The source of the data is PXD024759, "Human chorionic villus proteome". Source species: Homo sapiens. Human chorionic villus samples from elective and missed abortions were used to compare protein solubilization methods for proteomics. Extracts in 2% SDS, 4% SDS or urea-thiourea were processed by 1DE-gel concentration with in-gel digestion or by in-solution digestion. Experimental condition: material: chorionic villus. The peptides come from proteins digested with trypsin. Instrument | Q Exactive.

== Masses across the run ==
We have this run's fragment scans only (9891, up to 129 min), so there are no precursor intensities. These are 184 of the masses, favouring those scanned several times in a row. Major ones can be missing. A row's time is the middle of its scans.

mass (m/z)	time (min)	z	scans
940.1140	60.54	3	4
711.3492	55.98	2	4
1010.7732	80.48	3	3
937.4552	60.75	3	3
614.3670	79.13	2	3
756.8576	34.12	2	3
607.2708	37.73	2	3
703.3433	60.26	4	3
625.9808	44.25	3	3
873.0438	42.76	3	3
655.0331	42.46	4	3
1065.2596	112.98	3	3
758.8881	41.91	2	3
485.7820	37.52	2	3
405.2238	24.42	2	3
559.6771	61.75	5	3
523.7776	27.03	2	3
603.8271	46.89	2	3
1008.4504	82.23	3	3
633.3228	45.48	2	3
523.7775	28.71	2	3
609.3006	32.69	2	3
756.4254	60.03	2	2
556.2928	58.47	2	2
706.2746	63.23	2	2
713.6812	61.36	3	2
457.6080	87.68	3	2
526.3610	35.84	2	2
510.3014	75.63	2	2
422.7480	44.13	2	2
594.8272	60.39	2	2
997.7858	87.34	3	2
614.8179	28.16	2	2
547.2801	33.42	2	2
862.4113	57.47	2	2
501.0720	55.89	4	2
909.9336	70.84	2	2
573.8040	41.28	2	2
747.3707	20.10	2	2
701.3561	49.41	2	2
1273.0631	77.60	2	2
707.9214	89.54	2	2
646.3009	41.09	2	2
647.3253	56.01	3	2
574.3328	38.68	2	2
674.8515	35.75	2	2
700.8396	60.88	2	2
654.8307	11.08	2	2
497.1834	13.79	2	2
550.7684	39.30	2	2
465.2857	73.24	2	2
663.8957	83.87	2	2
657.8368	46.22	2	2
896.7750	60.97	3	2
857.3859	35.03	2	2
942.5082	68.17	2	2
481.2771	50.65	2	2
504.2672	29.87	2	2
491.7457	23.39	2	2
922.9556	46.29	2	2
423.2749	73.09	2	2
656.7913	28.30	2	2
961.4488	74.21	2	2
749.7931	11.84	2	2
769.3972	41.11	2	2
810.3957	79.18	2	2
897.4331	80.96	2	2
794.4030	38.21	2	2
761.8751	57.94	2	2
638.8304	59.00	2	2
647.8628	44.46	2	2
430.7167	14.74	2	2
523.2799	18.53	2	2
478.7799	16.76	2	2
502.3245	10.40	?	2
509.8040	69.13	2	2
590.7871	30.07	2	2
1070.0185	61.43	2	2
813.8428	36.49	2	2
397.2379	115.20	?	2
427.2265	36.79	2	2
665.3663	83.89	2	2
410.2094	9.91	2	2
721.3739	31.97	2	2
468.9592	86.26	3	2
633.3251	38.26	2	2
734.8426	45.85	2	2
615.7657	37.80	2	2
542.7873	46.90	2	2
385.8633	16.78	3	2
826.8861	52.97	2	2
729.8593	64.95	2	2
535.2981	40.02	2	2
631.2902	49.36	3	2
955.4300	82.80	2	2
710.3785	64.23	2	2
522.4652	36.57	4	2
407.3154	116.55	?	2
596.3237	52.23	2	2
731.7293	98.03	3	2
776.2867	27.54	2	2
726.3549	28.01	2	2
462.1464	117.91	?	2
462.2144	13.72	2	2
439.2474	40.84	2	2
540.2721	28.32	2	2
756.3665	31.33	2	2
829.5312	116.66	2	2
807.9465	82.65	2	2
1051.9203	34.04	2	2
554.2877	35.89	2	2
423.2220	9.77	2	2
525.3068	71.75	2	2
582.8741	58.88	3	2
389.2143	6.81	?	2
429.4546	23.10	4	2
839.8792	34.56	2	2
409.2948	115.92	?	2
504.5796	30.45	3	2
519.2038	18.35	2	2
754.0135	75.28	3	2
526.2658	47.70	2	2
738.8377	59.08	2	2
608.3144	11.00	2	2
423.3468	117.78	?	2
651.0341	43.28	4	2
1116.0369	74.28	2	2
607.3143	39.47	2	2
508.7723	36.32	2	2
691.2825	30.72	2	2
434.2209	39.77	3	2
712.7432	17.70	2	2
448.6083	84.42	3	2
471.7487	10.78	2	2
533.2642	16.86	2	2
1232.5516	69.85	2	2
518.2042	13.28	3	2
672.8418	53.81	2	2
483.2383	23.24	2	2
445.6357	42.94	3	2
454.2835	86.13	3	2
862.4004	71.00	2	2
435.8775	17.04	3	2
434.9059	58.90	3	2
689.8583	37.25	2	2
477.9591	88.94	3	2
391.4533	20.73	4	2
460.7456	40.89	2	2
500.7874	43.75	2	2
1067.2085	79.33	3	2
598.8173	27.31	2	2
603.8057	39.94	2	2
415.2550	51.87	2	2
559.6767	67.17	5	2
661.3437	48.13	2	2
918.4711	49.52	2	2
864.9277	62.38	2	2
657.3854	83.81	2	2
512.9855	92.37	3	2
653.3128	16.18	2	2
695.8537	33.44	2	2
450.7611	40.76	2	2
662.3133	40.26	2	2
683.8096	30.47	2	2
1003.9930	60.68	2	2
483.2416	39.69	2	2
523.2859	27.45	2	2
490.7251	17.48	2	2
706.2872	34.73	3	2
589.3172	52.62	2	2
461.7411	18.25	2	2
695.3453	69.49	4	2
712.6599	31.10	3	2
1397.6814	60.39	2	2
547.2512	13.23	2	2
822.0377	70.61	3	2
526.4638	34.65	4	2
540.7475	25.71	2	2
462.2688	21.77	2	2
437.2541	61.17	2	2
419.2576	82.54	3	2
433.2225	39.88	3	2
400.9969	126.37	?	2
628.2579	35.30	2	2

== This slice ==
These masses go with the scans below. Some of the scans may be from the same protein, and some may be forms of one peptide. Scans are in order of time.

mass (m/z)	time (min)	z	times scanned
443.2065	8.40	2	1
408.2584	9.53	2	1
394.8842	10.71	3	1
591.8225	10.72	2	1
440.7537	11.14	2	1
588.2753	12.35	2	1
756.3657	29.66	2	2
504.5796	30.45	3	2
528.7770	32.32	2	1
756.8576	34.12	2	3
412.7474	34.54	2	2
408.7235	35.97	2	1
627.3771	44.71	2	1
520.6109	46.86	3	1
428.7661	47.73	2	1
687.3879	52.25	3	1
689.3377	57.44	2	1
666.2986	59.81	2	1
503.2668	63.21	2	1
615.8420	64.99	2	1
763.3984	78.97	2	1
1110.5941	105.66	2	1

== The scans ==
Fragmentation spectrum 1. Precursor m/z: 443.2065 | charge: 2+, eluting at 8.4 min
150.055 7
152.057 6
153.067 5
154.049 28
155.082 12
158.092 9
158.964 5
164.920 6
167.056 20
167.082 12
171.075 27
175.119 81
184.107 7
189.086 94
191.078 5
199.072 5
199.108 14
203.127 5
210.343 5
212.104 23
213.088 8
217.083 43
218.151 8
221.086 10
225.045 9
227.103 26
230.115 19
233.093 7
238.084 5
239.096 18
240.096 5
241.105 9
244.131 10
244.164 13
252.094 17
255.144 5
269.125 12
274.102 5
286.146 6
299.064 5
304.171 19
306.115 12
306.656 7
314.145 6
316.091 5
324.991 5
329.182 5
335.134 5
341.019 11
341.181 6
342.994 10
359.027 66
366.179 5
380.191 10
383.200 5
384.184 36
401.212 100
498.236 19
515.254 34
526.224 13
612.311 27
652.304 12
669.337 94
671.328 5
Possible peptides:
* SEGPNPER | high, 99%
Labelled peaks: 155.082 [int. GP], 158.092 [y1-NH3], 175.119 [y1], 184.107 [int. PN-CO], 189.086 [a2], 199.072 [b2-H2O], 199.108 [int. PE-CO], 212.104 [int. PN], 217.083 [b2], 227.103 [int. PE], 269.125 [int. GPN], 274.102 [b3], 286.146 [y2-H2O], 306.656 [y5 2+], 366.179 [int. GPNP], 383.200 [y3-H2O], 384.184 [y3-NH3], 401.212 [y3], 498.236 [y4-NH3], 515.254 [y4], 612.311 [y5], 652.304 [y6-NH3], 669.337 [y6]

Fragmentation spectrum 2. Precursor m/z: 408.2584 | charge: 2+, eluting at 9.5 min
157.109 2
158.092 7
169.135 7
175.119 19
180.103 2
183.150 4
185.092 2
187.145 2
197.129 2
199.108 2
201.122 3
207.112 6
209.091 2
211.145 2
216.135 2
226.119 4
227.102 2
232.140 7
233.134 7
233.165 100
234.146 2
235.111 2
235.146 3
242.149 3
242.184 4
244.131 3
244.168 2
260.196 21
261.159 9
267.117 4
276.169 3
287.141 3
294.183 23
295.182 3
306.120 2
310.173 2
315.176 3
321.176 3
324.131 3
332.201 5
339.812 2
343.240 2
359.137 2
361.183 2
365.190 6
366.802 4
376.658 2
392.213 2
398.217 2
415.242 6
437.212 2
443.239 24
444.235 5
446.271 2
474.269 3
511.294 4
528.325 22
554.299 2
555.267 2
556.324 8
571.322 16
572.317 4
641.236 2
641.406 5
Possible peptides:
* RTGQILK | medium, 75%
Labelled peaks: 242.184 [y2-H2O], 260.196 [y2], 315.176 [b3], 415.242 [a4], 443.239 [b4], 528.325 [a5], 556.324 [b5], 641.406 [y6-H2O]

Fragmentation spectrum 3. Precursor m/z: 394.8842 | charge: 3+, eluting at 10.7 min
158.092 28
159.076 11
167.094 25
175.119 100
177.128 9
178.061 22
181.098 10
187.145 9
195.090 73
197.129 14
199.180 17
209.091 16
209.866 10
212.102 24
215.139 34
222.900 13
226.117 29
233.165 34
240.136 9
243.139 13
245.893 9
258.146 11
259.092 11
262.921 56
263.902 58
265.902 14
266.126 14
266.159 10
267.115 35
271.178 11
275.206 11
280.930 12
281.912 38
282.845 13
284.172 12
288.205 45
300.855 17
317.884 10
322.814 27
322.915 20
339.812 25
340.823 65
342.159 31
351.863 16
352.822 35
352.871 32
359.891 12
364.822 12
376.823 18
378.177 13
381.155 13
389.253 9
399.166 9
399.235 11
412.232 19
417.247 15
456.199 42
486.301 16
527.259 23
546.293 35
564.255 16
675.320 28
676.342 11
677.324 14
Possible peptides:
* GHFNIQPNKK | fairly high, 90%
Labelled peaks: 167.094 [a2], 195.090 [b2], 275.206 [y2], 342.159 [b3], 389.253 [y3], 456.199 [b4], 486.301 [y4]

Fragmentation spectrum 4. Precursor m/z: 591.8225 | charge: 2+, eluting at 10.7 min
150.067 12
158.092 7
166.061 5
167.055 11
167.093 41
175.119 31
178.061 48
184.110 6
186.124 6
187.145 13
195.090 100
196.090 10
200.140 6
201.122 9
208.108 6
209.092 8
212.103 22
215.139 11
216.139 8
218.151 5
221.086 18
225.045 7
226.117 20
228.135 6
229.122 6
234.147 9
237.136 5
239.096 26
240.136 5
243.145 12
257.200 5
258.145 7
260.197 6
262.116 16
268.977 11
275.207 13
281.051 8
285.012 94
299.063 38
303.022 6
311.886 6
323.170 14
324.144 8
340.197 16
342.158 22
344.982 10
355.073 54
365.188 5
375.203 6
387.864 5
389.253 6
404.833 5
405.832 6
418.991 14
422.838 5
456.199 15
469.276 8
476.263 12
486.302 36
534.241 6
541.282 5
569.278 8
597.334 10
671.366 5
The same neutral mass as scan 3, at another charge and at about the same time. Recurring here: that scan's b2, b3, b4, y2, y3 and y4.
Possible peptides:
* GHFNIQPNKK | high, 99%
Labelled peaks: 167.093 [a2], 195.090 [b2], 275.207 [y2], 324.144 [b3-H2O], 340.197 [int. PNK], 342.158 [b3], 375.203 [int. FNI], 389.253 [y3], 456.199 [b4], 469.276 [y4-NH3], 486.302 [y4], 569.278 [b5], 597.334 [y5-NH3]

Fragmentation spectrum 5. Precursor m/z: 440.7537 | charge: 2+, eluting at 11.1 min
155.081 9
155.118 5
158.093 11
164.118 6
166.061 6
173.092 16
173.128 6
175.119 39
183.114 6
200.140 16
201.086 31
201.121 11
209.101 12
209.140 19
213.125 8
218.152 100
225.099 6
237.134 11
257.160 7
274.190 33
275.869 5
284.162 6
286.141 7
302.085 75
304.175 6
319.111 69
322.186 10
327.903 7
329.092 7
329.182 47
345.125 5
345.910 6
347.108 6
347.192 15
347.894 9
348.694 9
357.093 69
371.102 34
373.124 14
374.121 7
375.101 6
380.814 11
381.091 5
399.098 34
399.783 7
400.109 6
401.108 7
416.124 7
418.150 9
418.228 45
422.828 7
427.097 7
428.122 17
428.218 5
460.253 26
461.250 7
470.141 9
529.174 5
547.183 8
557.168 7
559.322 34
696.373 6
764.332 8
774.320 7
Possible peptides:
* LAHVGEVR | high, 98%
Labelled peaks: 158.093 [y1-NH3], 175.119 [y1], 257.160 [y2-NH3], 274.190 [y2], 304.175 [b3-H2O], 322.186 [b3], 348.694 [y6 2+], 460.253 [y4], 559.322 [y5], 696.373 [y6]

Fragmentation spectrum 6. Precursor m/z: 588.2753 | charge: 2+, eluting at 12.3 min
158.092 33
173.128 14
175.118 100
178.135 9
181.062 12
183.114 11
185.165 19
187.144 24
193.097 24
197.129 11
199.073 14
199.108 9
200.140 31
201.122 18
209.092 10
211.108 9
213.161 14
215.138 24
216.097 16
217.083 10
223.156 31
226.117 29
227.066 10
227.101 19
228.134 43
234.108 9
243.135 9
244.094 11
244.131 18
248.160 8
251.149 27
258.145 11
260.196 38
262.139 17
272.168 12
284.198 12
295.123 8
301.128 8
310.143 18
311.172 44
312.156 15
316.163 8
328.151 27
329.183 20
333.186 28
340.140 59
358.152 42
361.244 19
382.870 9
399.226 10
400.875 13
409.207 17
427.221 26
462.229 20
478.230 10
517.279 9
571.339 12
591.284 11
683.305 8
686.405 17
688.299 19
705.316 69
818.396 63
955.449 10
Possible peptides:
* GYHLNEEGTR | high, 99%
Labelled peaks: 158.092 [y1-NH3], 175.118 [y1], 193.097 [a2], 316.163 [y3-NH3], 333.186 [y3], 340.140 [b3-H2O], 358.152 [b3], 462.229 [y4], 478.230 [y8 2+], 688.299 [y6-NH3], 705.316 [y6], 818.396 [y7], 955.449 [y8]

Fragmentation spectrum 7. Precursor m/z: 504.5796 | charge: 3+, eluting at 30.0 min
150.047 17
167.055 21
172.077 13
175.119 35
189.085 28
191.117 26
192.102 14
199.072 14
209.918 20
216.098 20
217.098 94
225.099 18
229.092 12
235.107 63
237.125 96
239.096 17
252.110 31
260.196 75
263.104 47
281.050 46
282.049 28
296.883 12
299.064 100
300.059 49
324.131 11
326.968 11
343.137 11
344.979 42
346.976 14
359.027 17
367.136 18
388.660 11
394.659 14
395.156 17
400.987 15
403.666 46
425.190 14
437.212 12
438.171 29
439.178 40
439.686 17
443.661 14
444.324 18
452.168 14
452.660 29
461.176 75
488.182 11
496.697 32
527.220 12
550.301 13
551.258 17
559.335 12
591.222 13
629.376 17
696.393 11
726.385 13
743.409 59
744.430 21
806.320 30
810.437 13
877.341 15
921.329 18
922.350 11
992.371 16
Possible peptides:
* FDTNSHNHDALLK | high, 99%
Labelled peaks: 235.107 [a2], 260.196 [y2], 263.104 [b2], 343.137 [b6-NH3 2+], 444.324 [y4], 461.176 [b4-NH3], 559.335 [y5], 696.393 [y6], 810.437 [y7]

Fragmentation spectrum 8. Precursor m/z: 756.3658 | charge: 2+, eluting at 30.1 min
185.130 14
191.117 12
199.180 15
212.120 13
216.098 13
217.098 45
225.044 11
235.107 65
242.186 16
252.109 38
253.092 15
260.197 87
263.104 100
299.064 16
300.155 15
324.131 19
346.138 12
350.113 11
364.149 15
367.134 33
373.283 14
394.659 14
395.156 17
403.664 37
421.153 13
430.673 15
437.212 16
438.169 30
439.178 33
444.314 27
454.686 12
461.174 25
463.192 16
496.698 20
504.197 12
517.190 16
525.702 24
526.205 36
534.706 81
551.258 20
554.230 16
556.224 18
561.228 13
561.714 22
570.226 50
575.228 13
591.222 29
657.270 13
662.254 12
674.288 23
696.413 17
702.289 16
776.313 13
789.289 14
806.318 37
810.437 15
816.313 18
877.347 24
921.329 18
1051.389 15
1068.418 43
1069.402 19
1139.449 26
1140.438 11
The same neutral mass as scan 7, at another charge and at about the same time. Shared peaks include that scan's b2, y2, y4 and y7.
Possible peptides:
* FDTNSHNHDALLK | high, 99%
Labelled peaks: 185.130 [int. AL], 216.098 [int. TN], 235.107 [a2], 242.186 [y2-H2O], 252.109 [int. HN], 253.092 [int. HD], 260.197 [y2], 263.104 [b2], 300.155 [int. DAL], 324.131 [int. HDA], 346.138 [b3-H2O], 364.149 [b3], 367.134 [int. NHD], 373.283 [y3], 437.212 [int. HDAL], 444.314 [y4], 461.174 [b4-NH3], 504.197 [int. HNHD], 525.702 [b9-H2O 2+], 526.205 [b9-NH3 2+], 534.706 [b9 2+], 561.228 [b10-H2O 2+], 561.714 [b10-NH3 2+], 570.226 [b10 2+], 674.288 [a6], 696.413 [y6], 702.289 [b6], 810.437 [y7], 816.313 [b7], 1051.389 [b9-NH3], 1068.418 [b9], 1139.449 [b10]

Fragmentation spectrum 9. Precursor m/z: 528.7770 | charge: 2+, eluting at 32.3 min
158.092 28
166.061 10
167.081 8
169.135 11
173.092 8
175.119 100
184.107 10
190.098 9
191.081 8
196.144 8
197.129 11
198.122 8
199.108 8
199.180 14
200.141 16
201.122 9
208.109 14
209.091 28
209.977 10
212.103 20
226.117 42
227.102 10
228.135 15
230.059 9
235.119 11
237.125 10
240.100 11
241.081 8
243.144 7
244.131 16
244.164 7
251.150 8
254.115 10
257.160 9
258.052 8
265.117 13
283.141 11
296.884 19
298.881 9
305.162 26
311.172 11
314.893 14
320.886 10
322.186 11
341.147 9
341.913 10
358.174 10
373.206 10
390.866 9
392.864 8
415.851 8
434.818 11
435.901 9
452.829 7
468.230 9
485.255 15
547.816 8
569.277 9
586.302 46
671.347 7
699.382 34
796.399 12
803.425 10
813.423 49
Possible peptides:
* DKNITYFR | high, 99%
Labelled peaks: 158.092 [y1-NH3], 175.119 [y1], 200.141 [int. NI-CO], 226.117 [b2-H2O], 227.102 [b2-NH3], 228.135 [int. NI], 237.125 [int. TY-CO], 243.144 [int. KN], 244.131 [b2], 265.117 [int. TY], 305.162 [y2-NH3], 322.186 [y2], 341.147 [b3-NH3], 358.174 [b3], 468.230 [y3-NH3], 485.255 [y3], 569.277 [y4-NH3], 586.302 [y4], 699.382 [y5], 796.399 [y6-NH3], 813.423 [y6]

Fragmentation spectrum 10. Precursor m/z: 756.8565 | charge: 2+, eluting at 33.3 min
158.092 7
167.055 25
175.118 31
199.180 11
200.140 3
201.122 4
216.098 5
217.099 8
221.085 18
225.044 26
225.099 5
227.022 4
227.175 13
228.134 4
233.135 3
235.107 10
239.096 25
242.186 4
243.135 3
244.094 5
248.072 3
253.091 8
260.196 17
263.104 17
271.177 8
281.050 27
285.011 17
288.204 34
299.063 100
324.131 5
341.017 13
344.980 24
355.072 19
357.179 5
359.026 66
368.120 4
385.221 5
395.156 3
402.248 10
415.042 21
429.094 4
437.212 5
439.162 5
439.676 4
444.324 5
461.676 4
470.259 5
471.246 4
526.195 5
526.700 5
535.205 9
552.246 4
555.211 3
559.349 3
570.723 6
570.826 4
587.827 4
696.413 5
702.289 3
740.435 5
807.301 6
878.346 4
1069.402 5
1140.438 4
Compared with scan 8, the neutral mass is about 0.98 Da heavier. Recurring here: scan 8's b2, b6, y2, y4 and y6. Shifted by that mass, divided by the ion's charge: that scan's b9 to 1069.402, b9 2+ to 535.205, b10 to 1140.438, b10 2+ to 570.723.
Possible peptides:
* FDTNSHN[Deamidated]HDALLK | medium, 65%
* FDTN[Deamidated]SHNHDALLK | very low, 10%
Too few site-determining ions to place the modification firmly.
Labelled peaks for the leading candidate: 235.107 [a2], 242.186 [y2-H2O], 260.196 [y2], 263.104 [b2], 444.324 [y4], 526.195 [b9-H2O 2+], 526.700 [b9-H2O 2+ iso1], 535.205 [b9 2+], 559.349 [y5], 570.723 [b10 2+], 696.413 [y6], 702.289 [b6], 1069.402 [b9], 1140.438 [b10]

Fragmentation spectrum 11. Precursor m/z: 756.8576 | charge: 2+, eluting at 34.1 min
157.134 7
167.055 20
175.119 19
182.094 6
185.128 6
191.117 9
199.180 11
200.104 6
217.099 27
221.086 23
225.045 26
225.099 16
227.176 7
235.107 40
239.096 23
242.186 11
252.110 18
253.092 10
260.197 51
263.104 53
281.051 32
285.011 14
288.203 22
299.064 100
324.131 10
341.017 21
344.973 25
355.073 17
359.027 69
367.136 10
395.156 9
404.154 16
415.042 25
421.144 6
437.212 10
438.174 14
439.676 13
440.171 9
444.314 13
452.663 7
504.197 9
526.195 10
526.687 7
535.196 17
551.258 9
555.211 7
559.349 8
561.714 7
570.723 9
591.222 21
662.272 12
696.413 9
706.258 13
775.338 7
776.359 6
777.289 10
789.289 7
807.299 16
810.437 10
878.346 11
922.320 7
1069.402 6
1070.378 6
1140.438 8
Compared with scan 8, the neutral mass is about 0.98 Da heavier. The peaks in common include scan 8's b2, y2, y4, y6 and y7. Shifted by that mass, divided by the ion's charge: that scan's b9 to 1069.402, b9 2+ to 535.196, b10 to 1140.438, b10 2+ to 570.723.
Possible peptides:
* FDTN[Deamidated]SHNHDALLK | medium, 80%
* FDTNSHN[Deamidated]HDALLK | very low, 15%
Too few site-determining ions to place the modification firmly.
Labelled peaks for the leading candidate: 235.107 [a2], 242.186 [y2-H2O], 260.197 [y2], 263.104 [b2], 324.131 [int. HDA], 367.136 [int. NHD], 437.212 [int. HDAL], 438.174 [int. NHDA], 444.314 [y4], 504.197 [int. HNHD], 526.195 [b9-H2O 2+], 526.687 [b9-NH3 2+], 535.196 [b9 2+], 559.349 [y5], 561.714 [b10-H2O 2+], 570.723 [b10 2+], 696.413 [y6], 810.437 [y7], 1069.402 [b9], 1140.438 [b10]

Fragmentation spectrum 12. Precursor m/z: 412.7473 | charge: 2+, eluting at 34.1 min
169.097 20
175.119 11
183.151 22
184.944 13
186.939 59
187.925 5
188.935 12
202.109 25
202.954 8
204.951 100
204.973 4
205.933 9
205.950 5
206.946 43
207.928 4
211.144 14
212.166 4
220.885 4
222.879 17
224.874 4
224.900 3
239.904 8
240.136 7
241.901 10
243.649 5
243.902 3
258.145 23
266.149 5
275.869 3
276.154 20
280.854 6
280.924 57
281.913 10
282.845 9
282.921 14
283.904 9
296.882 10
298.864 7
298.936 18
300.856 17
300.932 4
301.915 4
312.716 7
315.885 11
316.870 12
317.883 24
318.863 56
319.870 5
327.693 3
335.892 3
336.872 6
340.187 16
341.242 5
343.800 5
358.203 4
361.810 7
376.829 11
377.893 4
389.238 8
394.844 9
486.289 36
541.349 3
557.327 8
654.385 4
Possible peptides:
* GLPAPIEK | fairly high, 90%
Labelled peaks: 243.649 [y4 2+], 258.145 [y2-H2O], 276.154 [y2], 327.693 [y6 2+], 389.238 [y3], 486.289 [y4], 557.327 [y5], 654.385 [y6]

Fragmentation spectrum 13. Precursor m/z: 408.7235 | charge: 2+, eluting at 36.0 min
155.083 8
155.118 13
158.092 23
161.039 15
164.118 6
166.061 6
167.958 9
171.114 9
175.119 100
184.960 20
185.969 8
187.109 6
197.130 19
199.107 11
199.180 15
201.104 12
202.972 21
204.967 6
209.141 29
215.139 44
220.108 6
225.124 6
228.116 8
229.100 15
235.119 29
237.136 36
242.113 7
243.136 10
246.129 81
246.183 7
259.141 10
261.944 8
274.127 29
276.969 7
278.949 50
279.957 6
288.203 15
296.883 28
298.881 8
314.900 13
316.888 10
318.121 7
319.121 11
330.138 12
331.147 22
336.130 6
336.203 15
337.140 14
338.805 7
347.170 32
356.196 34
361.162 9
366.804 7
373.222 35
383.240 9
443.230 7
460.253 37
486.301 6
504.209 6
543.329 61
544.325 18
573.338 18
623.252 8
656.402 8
Possible peptides:
* C[Carbamidomethyl]LGIPTR | high, 98%
Labelled peaks: 158.092 [y1-NH3], 175.119 [y1], 246.129 [a2], 259.141 [y2-NH3], 274.127 [b2], 331.147 [b3], 356.196 [y3-NH3], 373.222 [y3], 486.301 [y4], 543.329 [y5], 656.402 [y6]

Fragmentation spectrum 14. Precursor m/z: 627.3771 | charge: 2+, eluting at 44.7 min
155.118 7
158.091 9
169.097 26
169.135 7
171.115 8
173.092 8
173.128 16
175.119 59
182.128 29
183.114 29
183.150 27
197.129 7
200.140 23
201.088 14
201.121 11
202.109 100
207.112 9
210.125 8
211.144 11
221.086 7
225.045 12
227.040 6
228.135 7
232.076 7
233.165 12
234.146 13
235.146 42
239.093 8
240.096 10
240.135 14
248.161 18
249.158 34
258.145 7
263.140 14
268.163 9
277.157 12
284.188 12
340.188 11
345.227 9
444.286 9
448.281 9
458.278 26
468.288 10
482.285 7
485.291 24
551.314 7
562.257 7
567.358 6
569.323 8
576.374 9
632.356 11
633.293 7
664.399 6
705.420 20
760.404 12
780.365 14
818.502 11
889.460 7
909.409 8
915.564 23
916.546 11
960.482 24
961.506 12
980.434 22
Compared with scan 12, this peptide measures about 429.26 Da heavier. Moved by the same mass, divided by the ion's charge: that scan's y2 to 705.420 (y6 here), y3 to 818.502 (y7 here), y4 to 915.564 (y8 here), y4 2+ to 458.278 (y8 2+ here).
Possible peptides:
* GLPAPIEKTISK | high, 99%
Labelled peaks: 171.115 [b2], 234.146 [y2], 268.163 [b3], 448.281 [y4], 458.278 [y8 2+], 485.291 [y9-NH3 2+], 576.374 [y5], 705.420 [y6], 818.502 [y7], 915.564 [y8]

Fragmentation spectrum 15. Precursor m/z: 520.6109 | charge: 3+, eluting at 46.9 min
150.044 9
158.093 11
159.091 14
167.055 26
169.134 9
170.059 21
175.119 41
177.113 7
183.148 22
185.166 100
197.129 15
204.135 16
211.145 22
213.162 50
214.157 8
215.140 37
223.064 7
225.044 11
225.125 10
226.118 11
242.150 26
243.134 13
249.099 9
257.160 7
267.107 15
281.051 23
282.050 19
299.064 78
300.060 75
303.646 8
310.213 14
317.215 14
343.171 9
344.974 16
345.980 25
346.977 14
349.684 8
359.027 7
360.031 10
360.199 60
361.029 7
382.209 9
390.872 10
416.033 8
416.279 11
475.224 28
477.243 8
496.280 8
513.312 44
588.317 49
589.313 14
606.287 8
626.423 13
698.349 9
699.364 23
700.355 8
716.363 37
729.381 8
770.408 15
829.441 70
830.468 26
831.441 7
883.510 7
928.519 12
Possible peptides:
* APLEHELAGEPQLR | fairly high, 90%
Labelled peaks: 158.093 [y1-NH3], 175.119 [y1], 257.160 [y4 2+], 496.280 [y4-NH3], 513.312 [y4], 770.408 [y7], 883.510 [y8]
Probably co-isolated: IVLQIDNAR (2+), giving 360.199 [y3], 475.224 [y4], 716.363 [y6], 928.519 [y8]

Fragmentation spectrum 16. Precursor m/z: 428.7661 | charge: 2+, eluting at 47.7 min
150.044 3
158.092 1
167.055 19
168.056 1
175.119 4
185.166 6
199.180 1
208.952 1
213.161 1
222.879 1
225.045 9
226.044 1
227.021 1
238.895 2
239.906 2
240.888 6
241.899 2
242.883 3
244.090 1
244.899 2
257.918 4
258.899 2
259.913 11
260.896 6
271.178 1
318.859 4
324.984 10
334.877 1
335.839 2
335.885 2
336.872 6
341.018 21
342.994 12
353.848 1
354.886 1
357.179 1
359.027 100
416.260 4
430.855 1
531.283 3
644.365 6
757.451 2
Possible peptides:
* VLLDQLR | fairly high, 85%
* LVLDQLR | very low, 5%
More than one peptide fits the precursor and some of the fragments.
Labelled peaks for the leading candidate: 158.092 [y1-NH3], 175.119 [y1], 185.166 [a2], 213.161 [b2], 271.178 [y2-NH3], 416.260 [y3], 531.283 [y4], 644.365 [y5], 757.451 [y6]

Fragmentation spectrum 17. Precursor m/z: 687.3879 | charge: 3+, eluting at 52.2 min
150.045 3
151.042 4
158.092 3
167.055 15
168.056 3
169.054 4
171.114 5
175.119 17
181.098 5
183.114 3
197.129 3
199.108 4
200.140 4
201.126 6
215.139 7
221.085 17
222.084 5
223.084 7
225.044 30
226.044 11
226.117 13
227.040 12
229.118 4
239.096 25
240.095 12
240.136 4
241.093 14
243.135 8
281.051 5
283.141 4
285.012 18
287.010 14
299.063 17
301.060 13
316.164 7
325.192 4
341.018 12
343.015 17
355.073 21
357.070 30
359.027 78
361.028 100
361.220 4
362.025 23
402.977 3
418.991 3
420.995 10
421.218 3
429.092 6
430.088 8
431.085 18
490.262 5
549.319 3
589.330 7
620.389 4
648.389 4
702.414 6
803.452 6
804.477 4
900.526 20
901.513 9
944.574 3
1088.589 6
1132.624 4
Possible peptides:
* YTRKVPQVSTPTLVEVSR | fairly high, 90%
Labelled peaks: 158.092 [y1-NH3], 175.119 [y1], 361.220 [y3], 421.218 [b3], 490.262 [y4], 549.319 [b4], 589.330 [y5], 620.389 [a5], 648.389 [b5], 702.414 [y6], 803.452 [y7], 900.526 [y8], 1088.589 [y10]

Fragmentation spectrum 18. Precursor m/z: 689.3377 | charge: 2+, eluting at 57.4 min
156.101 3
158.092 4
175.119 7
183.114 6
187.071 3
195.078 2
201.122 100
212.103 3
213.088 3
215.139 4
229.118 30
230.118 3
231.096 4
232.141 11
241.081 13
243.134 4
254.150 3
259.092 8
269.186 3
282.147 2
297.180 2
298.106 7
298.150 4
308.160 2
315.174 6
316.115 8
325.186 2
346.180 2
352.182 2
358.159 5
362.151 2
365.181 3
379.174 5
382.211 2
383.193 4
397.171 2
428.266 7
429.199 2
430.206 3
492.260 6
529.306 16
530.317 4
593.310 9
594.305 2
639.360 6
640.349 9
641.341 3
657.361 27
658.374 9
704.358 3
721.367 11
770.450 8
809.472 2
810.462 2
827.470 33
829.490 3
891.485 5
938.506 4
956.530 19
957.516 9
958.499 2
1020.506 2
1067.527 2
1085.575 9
Possible peptides:
* DLEEGIQTLM[Oxidation]GR | high, 99%
Labelled peaks: 158.092 [y1-NH3], 175.119 [y1], 187.071 [int. EG], 201.122 [a2], 215.139 [int. TL], 229.118 [b2], 231.096 [int. EE-CO], 232.141 [y2], 241.081 [int. EE-H2O], 243.134 [int. LE], 259.092 [int. EE], 298.106 [int. EEG-H2O], 316.115 [int. EEG], 352.182 [y6-H2O 2+], 358.159 [b3], 362.151 [y3-NH3], 379.174 [y3], 429.199 [int. LEEG], 492.260 [y4], 529.306 [y5-CH4SO], 593.310 [y5], 721.367 [y6], 770.450 [y7-CH4SO], 827.470 [y8-CH4SO], 891.485 [y8], 1020.506 [y9]

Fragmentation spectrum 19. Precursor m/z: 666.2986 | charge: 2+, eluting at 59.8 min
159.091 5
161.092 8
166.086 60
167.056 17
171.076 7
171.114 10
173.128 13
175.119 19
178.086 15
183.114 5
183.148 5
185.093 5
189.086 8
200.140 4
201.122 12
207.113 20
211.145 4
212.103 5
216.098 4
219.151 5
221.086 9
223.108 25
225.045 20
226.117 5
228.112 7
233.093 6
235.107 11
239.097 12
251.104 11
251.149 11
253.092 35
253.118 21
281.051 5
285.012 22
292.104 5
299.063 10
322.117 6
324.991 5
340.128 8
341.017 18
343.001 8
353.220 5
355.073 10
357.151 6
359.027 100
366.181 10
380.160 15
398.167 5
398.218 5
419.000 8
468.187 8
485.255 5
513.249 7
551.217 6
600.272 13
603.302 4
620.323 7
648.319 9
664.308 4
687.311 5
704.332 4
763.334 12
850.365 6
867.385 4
Possible peptides:
* YSFLHDSQTSF | high, 99%
Labelled peaks: 166.086 [y1], 223.108 [a2], 233.093 [b2-H2O], 235.107 [y2-H2O], 251.104 [b2], 253.118 [y2], 380.160 [b3-H2O], 398.167 [b3], 398.218 [int. FLH], 648.319 [b5], 763.334 [b6], 850.365 [b7]

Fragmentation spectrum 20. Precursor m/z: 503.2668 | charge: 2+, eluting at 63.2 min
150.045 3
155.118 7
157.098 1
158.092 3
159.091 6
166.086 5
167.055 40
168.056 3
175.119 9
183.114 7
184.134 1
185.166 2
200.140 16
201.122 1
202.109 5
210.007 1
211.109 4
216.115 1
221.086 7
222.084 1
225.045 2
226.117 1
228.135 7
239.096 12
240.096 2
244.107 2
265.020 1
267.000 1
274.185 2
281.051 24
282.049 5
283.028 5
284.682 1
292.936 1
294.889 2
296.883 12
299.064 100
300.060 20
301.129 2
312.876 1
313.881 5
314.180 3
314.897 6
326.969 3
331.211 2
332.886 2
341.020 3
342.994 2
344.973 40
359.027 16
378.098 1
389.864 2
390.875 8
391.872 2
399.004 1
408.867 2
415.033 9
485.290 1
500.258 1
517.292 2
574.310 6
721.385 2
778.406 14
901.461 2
Possible peptides:
* NLGFGWGVR | high, 99%
Labelled peaks: 158.092 [y1-NH3], 159.091 [imm. W], 175.119 [y1], 200.140 [a2], 211.109 [b2-NH3], 228.135 [b2], 274.185 [y2], 314.180 [y3-NH3], 331.211 [y3], 500.258 [y4-NH3], 517.292 [y4], 574.310 [y5], 721.385 [y6], 778.406 [y7]

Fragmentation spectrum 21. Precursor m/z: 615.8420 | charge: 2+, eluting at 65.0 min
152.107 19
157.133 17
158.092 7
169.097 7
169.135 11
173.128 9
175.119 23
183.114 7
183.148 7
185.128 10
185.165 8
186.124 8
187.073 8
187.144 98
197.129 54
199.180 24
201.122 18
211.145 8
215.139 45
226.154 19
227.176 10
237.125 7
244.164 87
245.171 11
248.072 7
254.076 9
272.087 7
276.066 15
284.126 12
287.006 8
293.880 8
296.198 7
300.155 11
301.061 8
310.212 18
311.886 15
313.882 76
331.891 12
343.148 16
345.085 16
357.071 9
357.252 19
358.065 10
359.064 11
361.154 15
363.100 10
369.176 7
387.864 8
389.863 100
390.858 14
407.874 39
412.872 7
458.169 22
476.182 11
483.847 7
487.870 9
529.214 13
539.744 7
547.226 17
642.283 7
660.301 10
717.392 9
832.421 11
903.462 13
Possible peptides:
* LTLADC[Carbamidomethyl]SLLPK | high, 99%
Labelled peaks: 187.144 [a2], 197.129 [b2-H2O], 215.139 [b2], 226.154 [y2-H2O], 244.164 [y2], 300.155 [int. LAD], 310.212 [b3-H2O], 357.252 [y3], 361.154 [int. C[Carbamidomethyl]SL], 476.182 [int. DC[Carbamidomethyl]SL], 717.392 [y6], 832.421 [y7], 903.462 [y8]

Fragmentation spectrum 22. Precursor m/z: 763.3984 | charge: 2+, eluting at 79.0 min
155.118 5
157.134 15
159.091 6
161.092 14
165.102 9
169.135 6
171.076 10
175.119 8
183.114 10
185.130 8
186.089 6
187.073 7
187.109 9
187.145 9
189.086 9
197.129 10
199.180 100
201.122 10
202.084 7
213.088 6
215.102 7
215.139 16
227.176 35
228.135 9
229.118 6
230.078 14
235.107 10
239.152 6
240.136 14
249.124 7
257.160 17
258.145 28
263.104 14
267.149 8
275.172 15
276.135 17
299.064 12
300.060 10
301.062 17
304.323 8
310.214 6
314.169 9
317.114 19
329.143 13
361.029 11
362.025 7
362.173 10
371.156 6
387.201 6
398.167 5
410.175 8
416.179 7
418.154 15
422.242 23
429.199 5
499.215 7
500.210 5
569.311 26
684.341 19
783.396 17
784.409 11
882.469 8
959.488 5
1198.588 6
Possible peptides:
* LLTSNDVVDFFQK | high, 99%
Labelled peaks: 199.180 [a2], 227.176 [b2], 257.160 [y2-H2O], 258.145 [y2-NH3], 275.172 [y2], 310.214 [b3-H2O], 362.173 [int. VDF], 410.175 [int. DFF], 416.179 [int. SNDV], 422.242 [y3], 429.199 [int. DVVD], 569.311 [y4], 684.341 [y5], 783.396 [y6], 882.469 [y7], 1198.588 [y10]

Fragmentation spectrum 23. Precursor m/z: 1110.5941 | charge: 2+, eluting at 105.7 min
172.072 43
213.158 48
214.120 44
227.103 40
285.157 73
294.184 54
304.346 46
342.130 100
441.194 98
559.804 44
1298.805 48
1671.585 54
Possible peptides:
* LGNVESVYVIDPEDVALLFK | low, 60%
Labelled peaks: 285.157 [b3], 294.184 [y2]

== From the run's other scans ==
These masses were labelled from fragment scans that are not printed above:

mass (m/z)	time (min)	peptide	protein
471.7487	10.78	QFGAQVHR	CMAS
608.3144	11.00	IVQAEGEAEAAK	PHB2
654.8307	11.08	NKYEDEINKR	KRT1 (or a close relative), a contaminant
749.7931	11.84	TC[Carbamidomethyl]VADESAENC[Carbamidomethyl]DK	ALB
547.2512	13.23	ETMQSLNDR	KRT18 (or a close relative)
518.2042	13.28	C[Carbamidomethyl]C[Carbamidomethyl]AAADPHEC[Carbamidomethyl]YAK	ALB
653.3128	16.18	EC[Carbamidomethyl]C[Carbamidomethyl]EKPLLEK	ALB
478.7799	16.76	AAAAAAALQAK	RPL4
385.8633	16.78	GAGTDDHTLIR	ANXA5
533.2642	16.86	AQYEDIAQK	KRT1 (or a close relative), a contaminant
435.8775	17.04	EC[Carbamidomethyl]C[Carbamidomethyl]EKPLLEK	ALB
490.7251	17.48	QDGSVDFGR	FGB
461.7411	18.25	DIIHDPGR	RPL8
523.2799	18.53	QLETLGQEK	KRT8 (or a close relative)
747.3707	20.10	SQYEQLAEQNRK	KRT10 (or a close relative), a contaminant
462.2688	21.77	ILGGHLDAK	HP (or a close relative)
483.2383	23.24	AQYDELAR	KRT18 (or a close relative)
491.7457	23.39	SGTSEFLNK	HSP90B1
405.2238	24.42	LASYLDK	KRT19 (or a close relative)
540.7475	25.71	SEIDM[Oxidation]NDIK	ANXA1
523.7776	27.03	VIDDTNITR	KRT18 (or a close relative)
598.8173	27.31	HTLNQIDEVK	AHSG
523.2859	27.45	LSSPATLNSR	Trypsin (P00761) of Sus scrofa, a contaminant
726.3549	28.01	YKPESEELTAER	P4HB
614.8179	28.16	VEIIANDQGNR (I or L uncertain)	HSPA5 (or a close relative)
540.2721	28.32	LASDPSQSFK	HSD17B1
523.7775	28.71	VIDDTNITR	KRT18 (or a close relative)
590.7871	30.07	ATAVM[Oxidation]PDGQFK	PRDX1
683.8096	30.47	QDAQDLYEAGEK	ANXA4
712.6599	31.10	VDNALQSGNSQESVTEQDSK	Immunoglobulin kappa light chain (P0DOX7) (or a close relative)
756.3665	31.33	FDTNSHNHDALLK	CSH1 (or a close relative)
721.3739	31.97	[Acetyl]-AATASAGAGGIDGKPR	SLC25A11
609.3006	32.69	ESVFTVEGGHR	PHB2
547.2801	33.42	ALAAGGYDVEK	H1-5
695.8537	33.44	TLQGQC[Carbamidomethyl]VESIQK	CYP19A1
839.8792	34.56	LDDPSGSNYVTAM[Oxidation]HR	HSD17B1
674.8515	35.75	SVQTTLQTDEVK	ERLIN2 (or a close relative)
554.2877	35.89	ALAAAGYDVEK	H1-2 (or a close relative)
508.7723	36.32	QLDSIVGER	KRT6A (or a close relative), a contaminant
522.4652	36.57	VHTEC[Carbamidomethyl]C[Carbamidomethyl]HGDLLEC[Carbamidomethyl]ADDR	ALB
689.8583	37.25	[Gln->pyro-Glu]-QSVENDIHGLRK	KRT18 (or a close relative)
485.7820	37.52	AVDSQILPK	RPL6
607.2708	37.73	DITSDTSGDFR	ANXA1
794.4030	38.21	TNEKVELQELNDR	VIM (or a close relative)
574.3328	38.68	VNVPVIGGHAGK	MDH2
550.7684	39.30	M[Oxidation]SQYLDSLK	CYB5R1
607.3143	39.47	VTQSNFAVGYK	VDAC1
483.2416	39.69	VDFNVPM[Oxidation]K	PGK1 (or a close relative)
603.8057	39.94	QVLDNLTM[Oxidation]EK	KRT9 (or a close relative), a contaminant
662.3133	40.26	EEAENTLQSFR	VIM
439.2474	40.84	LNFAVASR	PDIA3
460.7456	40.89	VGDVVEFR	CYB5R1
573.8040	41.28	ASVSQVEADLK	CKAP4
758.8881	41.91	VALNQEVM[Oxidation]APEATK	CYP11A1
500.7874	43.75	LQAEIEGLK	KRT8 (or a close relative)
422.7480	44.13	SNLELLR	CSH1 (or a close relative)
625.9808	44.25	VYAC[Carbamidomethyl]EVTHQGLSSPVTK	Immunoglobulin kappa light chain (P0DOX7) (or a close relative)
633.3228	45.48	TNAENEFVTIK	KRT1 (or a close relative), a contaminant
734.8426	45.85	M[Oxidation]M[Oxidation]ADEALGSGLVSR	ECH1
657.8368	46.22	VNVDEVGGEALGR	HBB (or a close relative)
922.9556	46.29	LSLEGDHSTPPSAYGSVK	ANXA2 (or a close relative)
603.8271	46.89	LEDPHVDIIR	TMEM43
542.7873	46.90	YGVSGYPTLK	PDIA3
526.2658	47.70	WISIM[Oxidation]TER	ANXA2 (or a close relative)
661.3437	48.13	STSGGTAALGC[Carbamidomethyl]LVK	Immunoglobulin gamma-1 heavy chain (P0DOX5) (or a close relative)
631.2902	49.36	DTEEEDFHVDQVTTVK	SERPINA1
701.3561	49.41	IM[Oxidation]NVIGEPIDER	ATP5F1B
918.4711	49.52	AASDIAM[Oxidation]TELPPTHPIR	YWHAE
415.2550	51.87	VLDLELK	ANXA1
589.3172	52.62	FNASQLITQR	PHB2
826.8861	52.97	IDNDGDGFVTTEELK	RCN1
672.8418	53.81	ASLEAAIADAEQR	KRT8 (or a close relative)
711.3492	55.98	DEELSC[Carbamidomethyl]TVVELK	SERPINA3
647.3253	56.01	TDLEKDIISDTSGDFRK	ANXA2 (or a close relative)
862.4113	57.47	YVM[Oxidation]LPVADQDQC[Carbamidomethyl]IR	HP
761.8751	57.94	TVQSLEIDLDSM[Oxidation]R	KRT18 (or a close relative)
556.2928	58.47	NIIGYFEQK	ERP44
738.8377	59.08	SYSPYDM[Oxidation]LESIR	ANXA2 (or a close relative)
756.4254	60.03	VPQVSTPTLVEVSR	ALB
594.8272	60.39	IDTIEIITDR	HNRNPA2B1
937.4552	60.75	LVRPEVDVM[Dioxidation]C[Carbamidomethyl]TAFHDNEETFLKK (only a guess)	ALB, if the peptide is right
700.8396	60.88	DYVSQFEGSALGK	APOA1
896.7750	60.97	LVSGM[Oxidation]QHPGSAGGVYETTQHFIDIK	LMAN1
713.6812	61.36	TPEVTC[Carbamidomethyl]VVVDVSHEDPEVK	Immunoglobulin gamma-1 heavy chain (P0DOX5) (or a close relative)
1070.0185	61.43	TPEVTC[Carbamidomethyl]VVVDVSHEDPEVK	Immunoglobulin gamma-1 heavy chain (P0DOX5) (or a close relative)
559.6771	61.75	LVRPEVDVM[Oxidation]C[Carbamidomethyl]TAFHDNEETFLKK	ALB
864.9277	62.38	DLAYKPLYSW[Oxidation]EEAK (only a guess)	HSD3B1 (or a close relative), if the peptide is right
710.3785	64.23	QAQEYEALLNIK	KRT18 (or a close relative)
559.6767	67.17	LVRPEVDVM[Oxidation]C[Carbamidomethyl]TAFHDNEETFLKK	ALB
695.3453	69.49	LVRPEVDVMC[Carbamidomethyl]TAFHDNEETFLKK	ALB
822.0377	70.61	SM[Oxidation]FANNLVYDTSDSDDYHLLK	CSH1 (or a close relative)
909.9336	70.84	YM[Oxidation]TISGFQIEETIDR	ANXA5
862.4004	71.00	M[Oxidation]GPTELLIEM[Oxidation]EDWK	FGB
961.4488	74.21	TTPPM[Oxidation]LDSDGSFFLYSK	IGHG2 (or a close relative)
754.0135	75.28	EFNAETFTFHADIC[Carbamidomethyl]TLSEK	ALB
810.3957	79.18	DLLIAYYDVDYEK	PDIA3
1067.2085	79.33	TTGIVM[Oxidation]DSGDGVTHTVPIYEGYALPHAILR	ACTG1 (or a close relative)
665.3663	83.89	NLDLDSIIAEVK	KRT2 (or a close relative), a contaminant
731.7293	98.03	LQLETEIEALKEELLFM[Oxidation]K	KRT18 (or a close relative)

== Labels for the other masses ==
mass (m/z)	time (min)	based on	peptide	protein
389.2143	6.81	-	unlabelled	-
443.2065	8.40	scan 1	SEGPNPER	CYP11A1
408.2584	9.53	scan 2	RTGQILK (uncertain)	CSH1 (or a close relative), if the peptide is right
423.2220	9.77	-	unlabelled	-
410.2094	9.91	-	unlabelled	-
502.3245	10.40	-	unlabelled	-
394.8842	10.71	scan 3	GHFNIQPNKK	CYB5R1
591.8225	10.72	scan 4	GHFNIQPNKK	CYB5R1
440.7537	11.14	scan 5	LAHVGEVR	SERPINB9
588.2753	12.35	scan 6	GYHLNEEGTR	FBLN1
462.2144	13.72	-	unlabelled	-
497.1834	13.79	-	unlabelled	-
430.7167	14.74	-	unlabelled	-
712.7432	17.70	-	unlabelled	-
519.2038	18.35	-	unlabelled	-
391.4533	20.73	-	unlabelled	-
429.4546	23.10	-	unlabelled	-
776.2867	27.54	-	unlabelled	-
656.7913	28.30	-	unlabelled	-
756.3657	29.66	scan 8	FDTNSHNHDALLK	CSH1 (or a close relative)
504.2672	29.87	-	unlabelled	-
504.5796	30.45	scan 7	FDTNSHNHDALLK	CSH1 (or a close relative)
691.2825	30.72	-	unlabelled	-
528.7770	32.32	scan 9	DKNITYFR	CYP11A1
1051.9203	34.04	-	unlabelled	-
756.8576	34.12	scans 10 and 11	FDTN[Deamidated]SHNHDALLK (site uncertain)	CSH1 (or a close relative)
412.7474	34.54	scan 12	GLPAPIEK	IGHG2 (or a close relative)
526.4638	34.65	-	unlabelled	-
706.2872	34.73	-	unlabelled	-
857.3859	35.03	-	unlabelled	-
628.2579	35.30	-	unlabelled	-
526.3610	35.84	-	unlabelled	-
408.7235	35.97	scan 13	C[Carbamidomethyl]LGIPTR	TGM2 (or a close relative)
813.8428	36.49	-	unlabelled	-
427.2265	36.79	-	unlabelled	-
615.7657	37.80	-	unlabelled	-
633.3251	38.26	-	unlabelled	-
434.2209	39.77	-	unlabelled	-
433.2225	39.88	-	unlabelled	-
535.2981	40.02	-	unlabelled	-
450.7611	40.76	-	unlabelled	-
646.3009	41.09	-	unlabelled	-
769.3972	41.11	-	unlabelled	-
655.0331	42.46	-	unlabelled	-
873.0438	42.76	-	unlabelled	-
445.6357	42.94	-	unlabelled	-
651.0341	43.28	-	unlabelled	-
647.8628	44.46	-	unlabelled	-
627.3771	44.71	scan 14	GLPAPIEKTISK	IGHG2
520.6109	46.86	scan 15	APLEHELAGEPQLR	CLIC3
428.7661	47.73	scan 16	VLLDQLR	APMAP
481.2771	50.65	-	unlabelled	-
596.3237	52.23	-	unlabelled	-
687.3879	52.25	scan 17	YTRKVPQVSTPTLVEVSR	ALB of Bos taurus, a contaminant
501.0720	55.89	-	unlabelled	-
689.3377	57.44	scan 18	DLEEGIQTLM[Oxidation]GR	CSH1 (or a close relative)
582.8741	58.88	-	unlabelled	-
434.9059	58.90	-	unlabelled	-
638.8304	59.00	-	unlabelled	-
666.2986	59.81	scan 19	YSFLHDSQTSF	CSH1 (or a close relative)
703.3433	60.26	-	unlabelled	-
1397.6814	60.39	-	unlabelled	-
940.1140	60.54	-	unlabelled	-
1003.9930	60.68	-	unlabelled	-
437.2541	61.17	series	probably a PEG-type polymer or detergent, one of a series with steps of C2H4O	-
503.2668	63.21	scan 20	NLGFGWGVR	CYP11A1
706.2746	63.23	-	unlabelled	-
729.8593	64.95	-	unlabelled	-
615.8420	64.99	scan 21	LTLADC[Carbamidomethyl]SLLPK	CLIC3 (or a close relative)
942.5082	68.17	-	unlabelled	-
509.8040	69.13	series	probably a PEG-type polymer or detergent, one of a series with steps of C2H4O	-
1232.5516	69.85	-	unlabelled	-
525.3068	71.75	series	probably a PEG-type polymer or detergent, one of a series with steps of C2H4O	-
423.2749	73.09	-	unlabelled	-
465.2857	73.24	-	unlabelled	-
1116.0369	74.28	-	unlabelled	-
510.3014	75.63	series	probably a PEG-type polymer or detergent, one of a series with steps of C2H4O	-
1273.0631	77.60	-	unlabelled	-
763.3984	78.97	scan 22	LLTSNDVVDFFQK	KMO
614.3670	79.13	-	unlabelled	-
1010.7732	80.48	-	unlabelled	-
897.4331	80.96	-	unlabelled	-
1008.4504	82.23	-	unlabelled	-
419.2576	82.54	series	probably a PEG-type polymer or detergent, one of a series with steps of C2H4O	-
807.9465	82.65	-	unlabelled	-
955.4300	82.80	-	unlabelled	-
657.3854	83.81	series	probably a PEG-type polymer or detergent, one of a series with steps of C2H4O	-
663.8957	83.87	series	probably a PEG-type polymer or detergent, one of a series with steps of C2H4O	-
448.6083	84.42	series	probably a PEG-type polymer or detergent, one of a series with steps of C2H4O	-
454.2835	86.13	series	probably a PEG-type polymer or detergent, one of a series with steps of C2H4O	-
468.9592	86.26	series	probably a PEG-type polymer or detergent, one of a series with steps of C2H4O	-
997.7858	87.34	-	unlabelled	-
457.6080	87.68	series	probably a PEG-type polymer or detergent, one of a series with steps of C2H4O	-
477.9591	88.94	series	probably a PEG-type polymer or detergent, one of a series with steps of C2H4O	-
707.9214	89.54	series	probably a PEG-type polymer or detergent, one of a series with steps of C2H4O	-
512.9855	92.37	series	probably a PEG-type polymer or detergent, one of a series with steps of C2H4O	-
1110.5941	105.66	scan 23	LGNVESVYVIDPEDVALLFK (uncertain)	CYP11A1, if the peptide is right
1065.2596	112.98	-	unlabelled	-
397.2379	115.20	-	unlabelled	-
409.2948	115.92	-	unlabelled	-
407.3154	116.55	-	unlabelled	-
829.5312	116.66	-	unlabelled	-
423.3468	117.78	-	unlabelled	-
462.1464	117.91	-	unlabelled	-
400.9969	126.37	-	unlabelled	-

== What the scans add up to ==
- Scans 1, 9 and 20: 3 peptides of Cholesterol side-chain cleavage enzyme, mitochondrial (CYP11A1, P05108). These scans cover residues 113-120 and 444-460 of its 521 residues. Scan 23 may belong here too.
- Scans 7, 8, 11, 18 and 19: 3 peptides of Chorionic somatomammotropin hormone 1 (CSH1, P0DML2). These scans cover residues 68-78, 142-153 and 172-184 of its 217 residues. Each could also come from a close relative. Scans 2 and 10 may belong here too.
- Scans 12 and 14: 2 peptides of Immunoglobulin heavy constant gamma 2 (IGHG2, P01859). These scans cover residues 206-217 of its 395 residues. 1 of the peptides could also come from a close relative.
- Scans 15 and 21: 2 peptides of Chloride intracellular channel protein 3 (CLIC3, O95833). These scans cover residues 144-157 and 169-179 of its 236 residues. 1 of the peptides could also come from a close relative.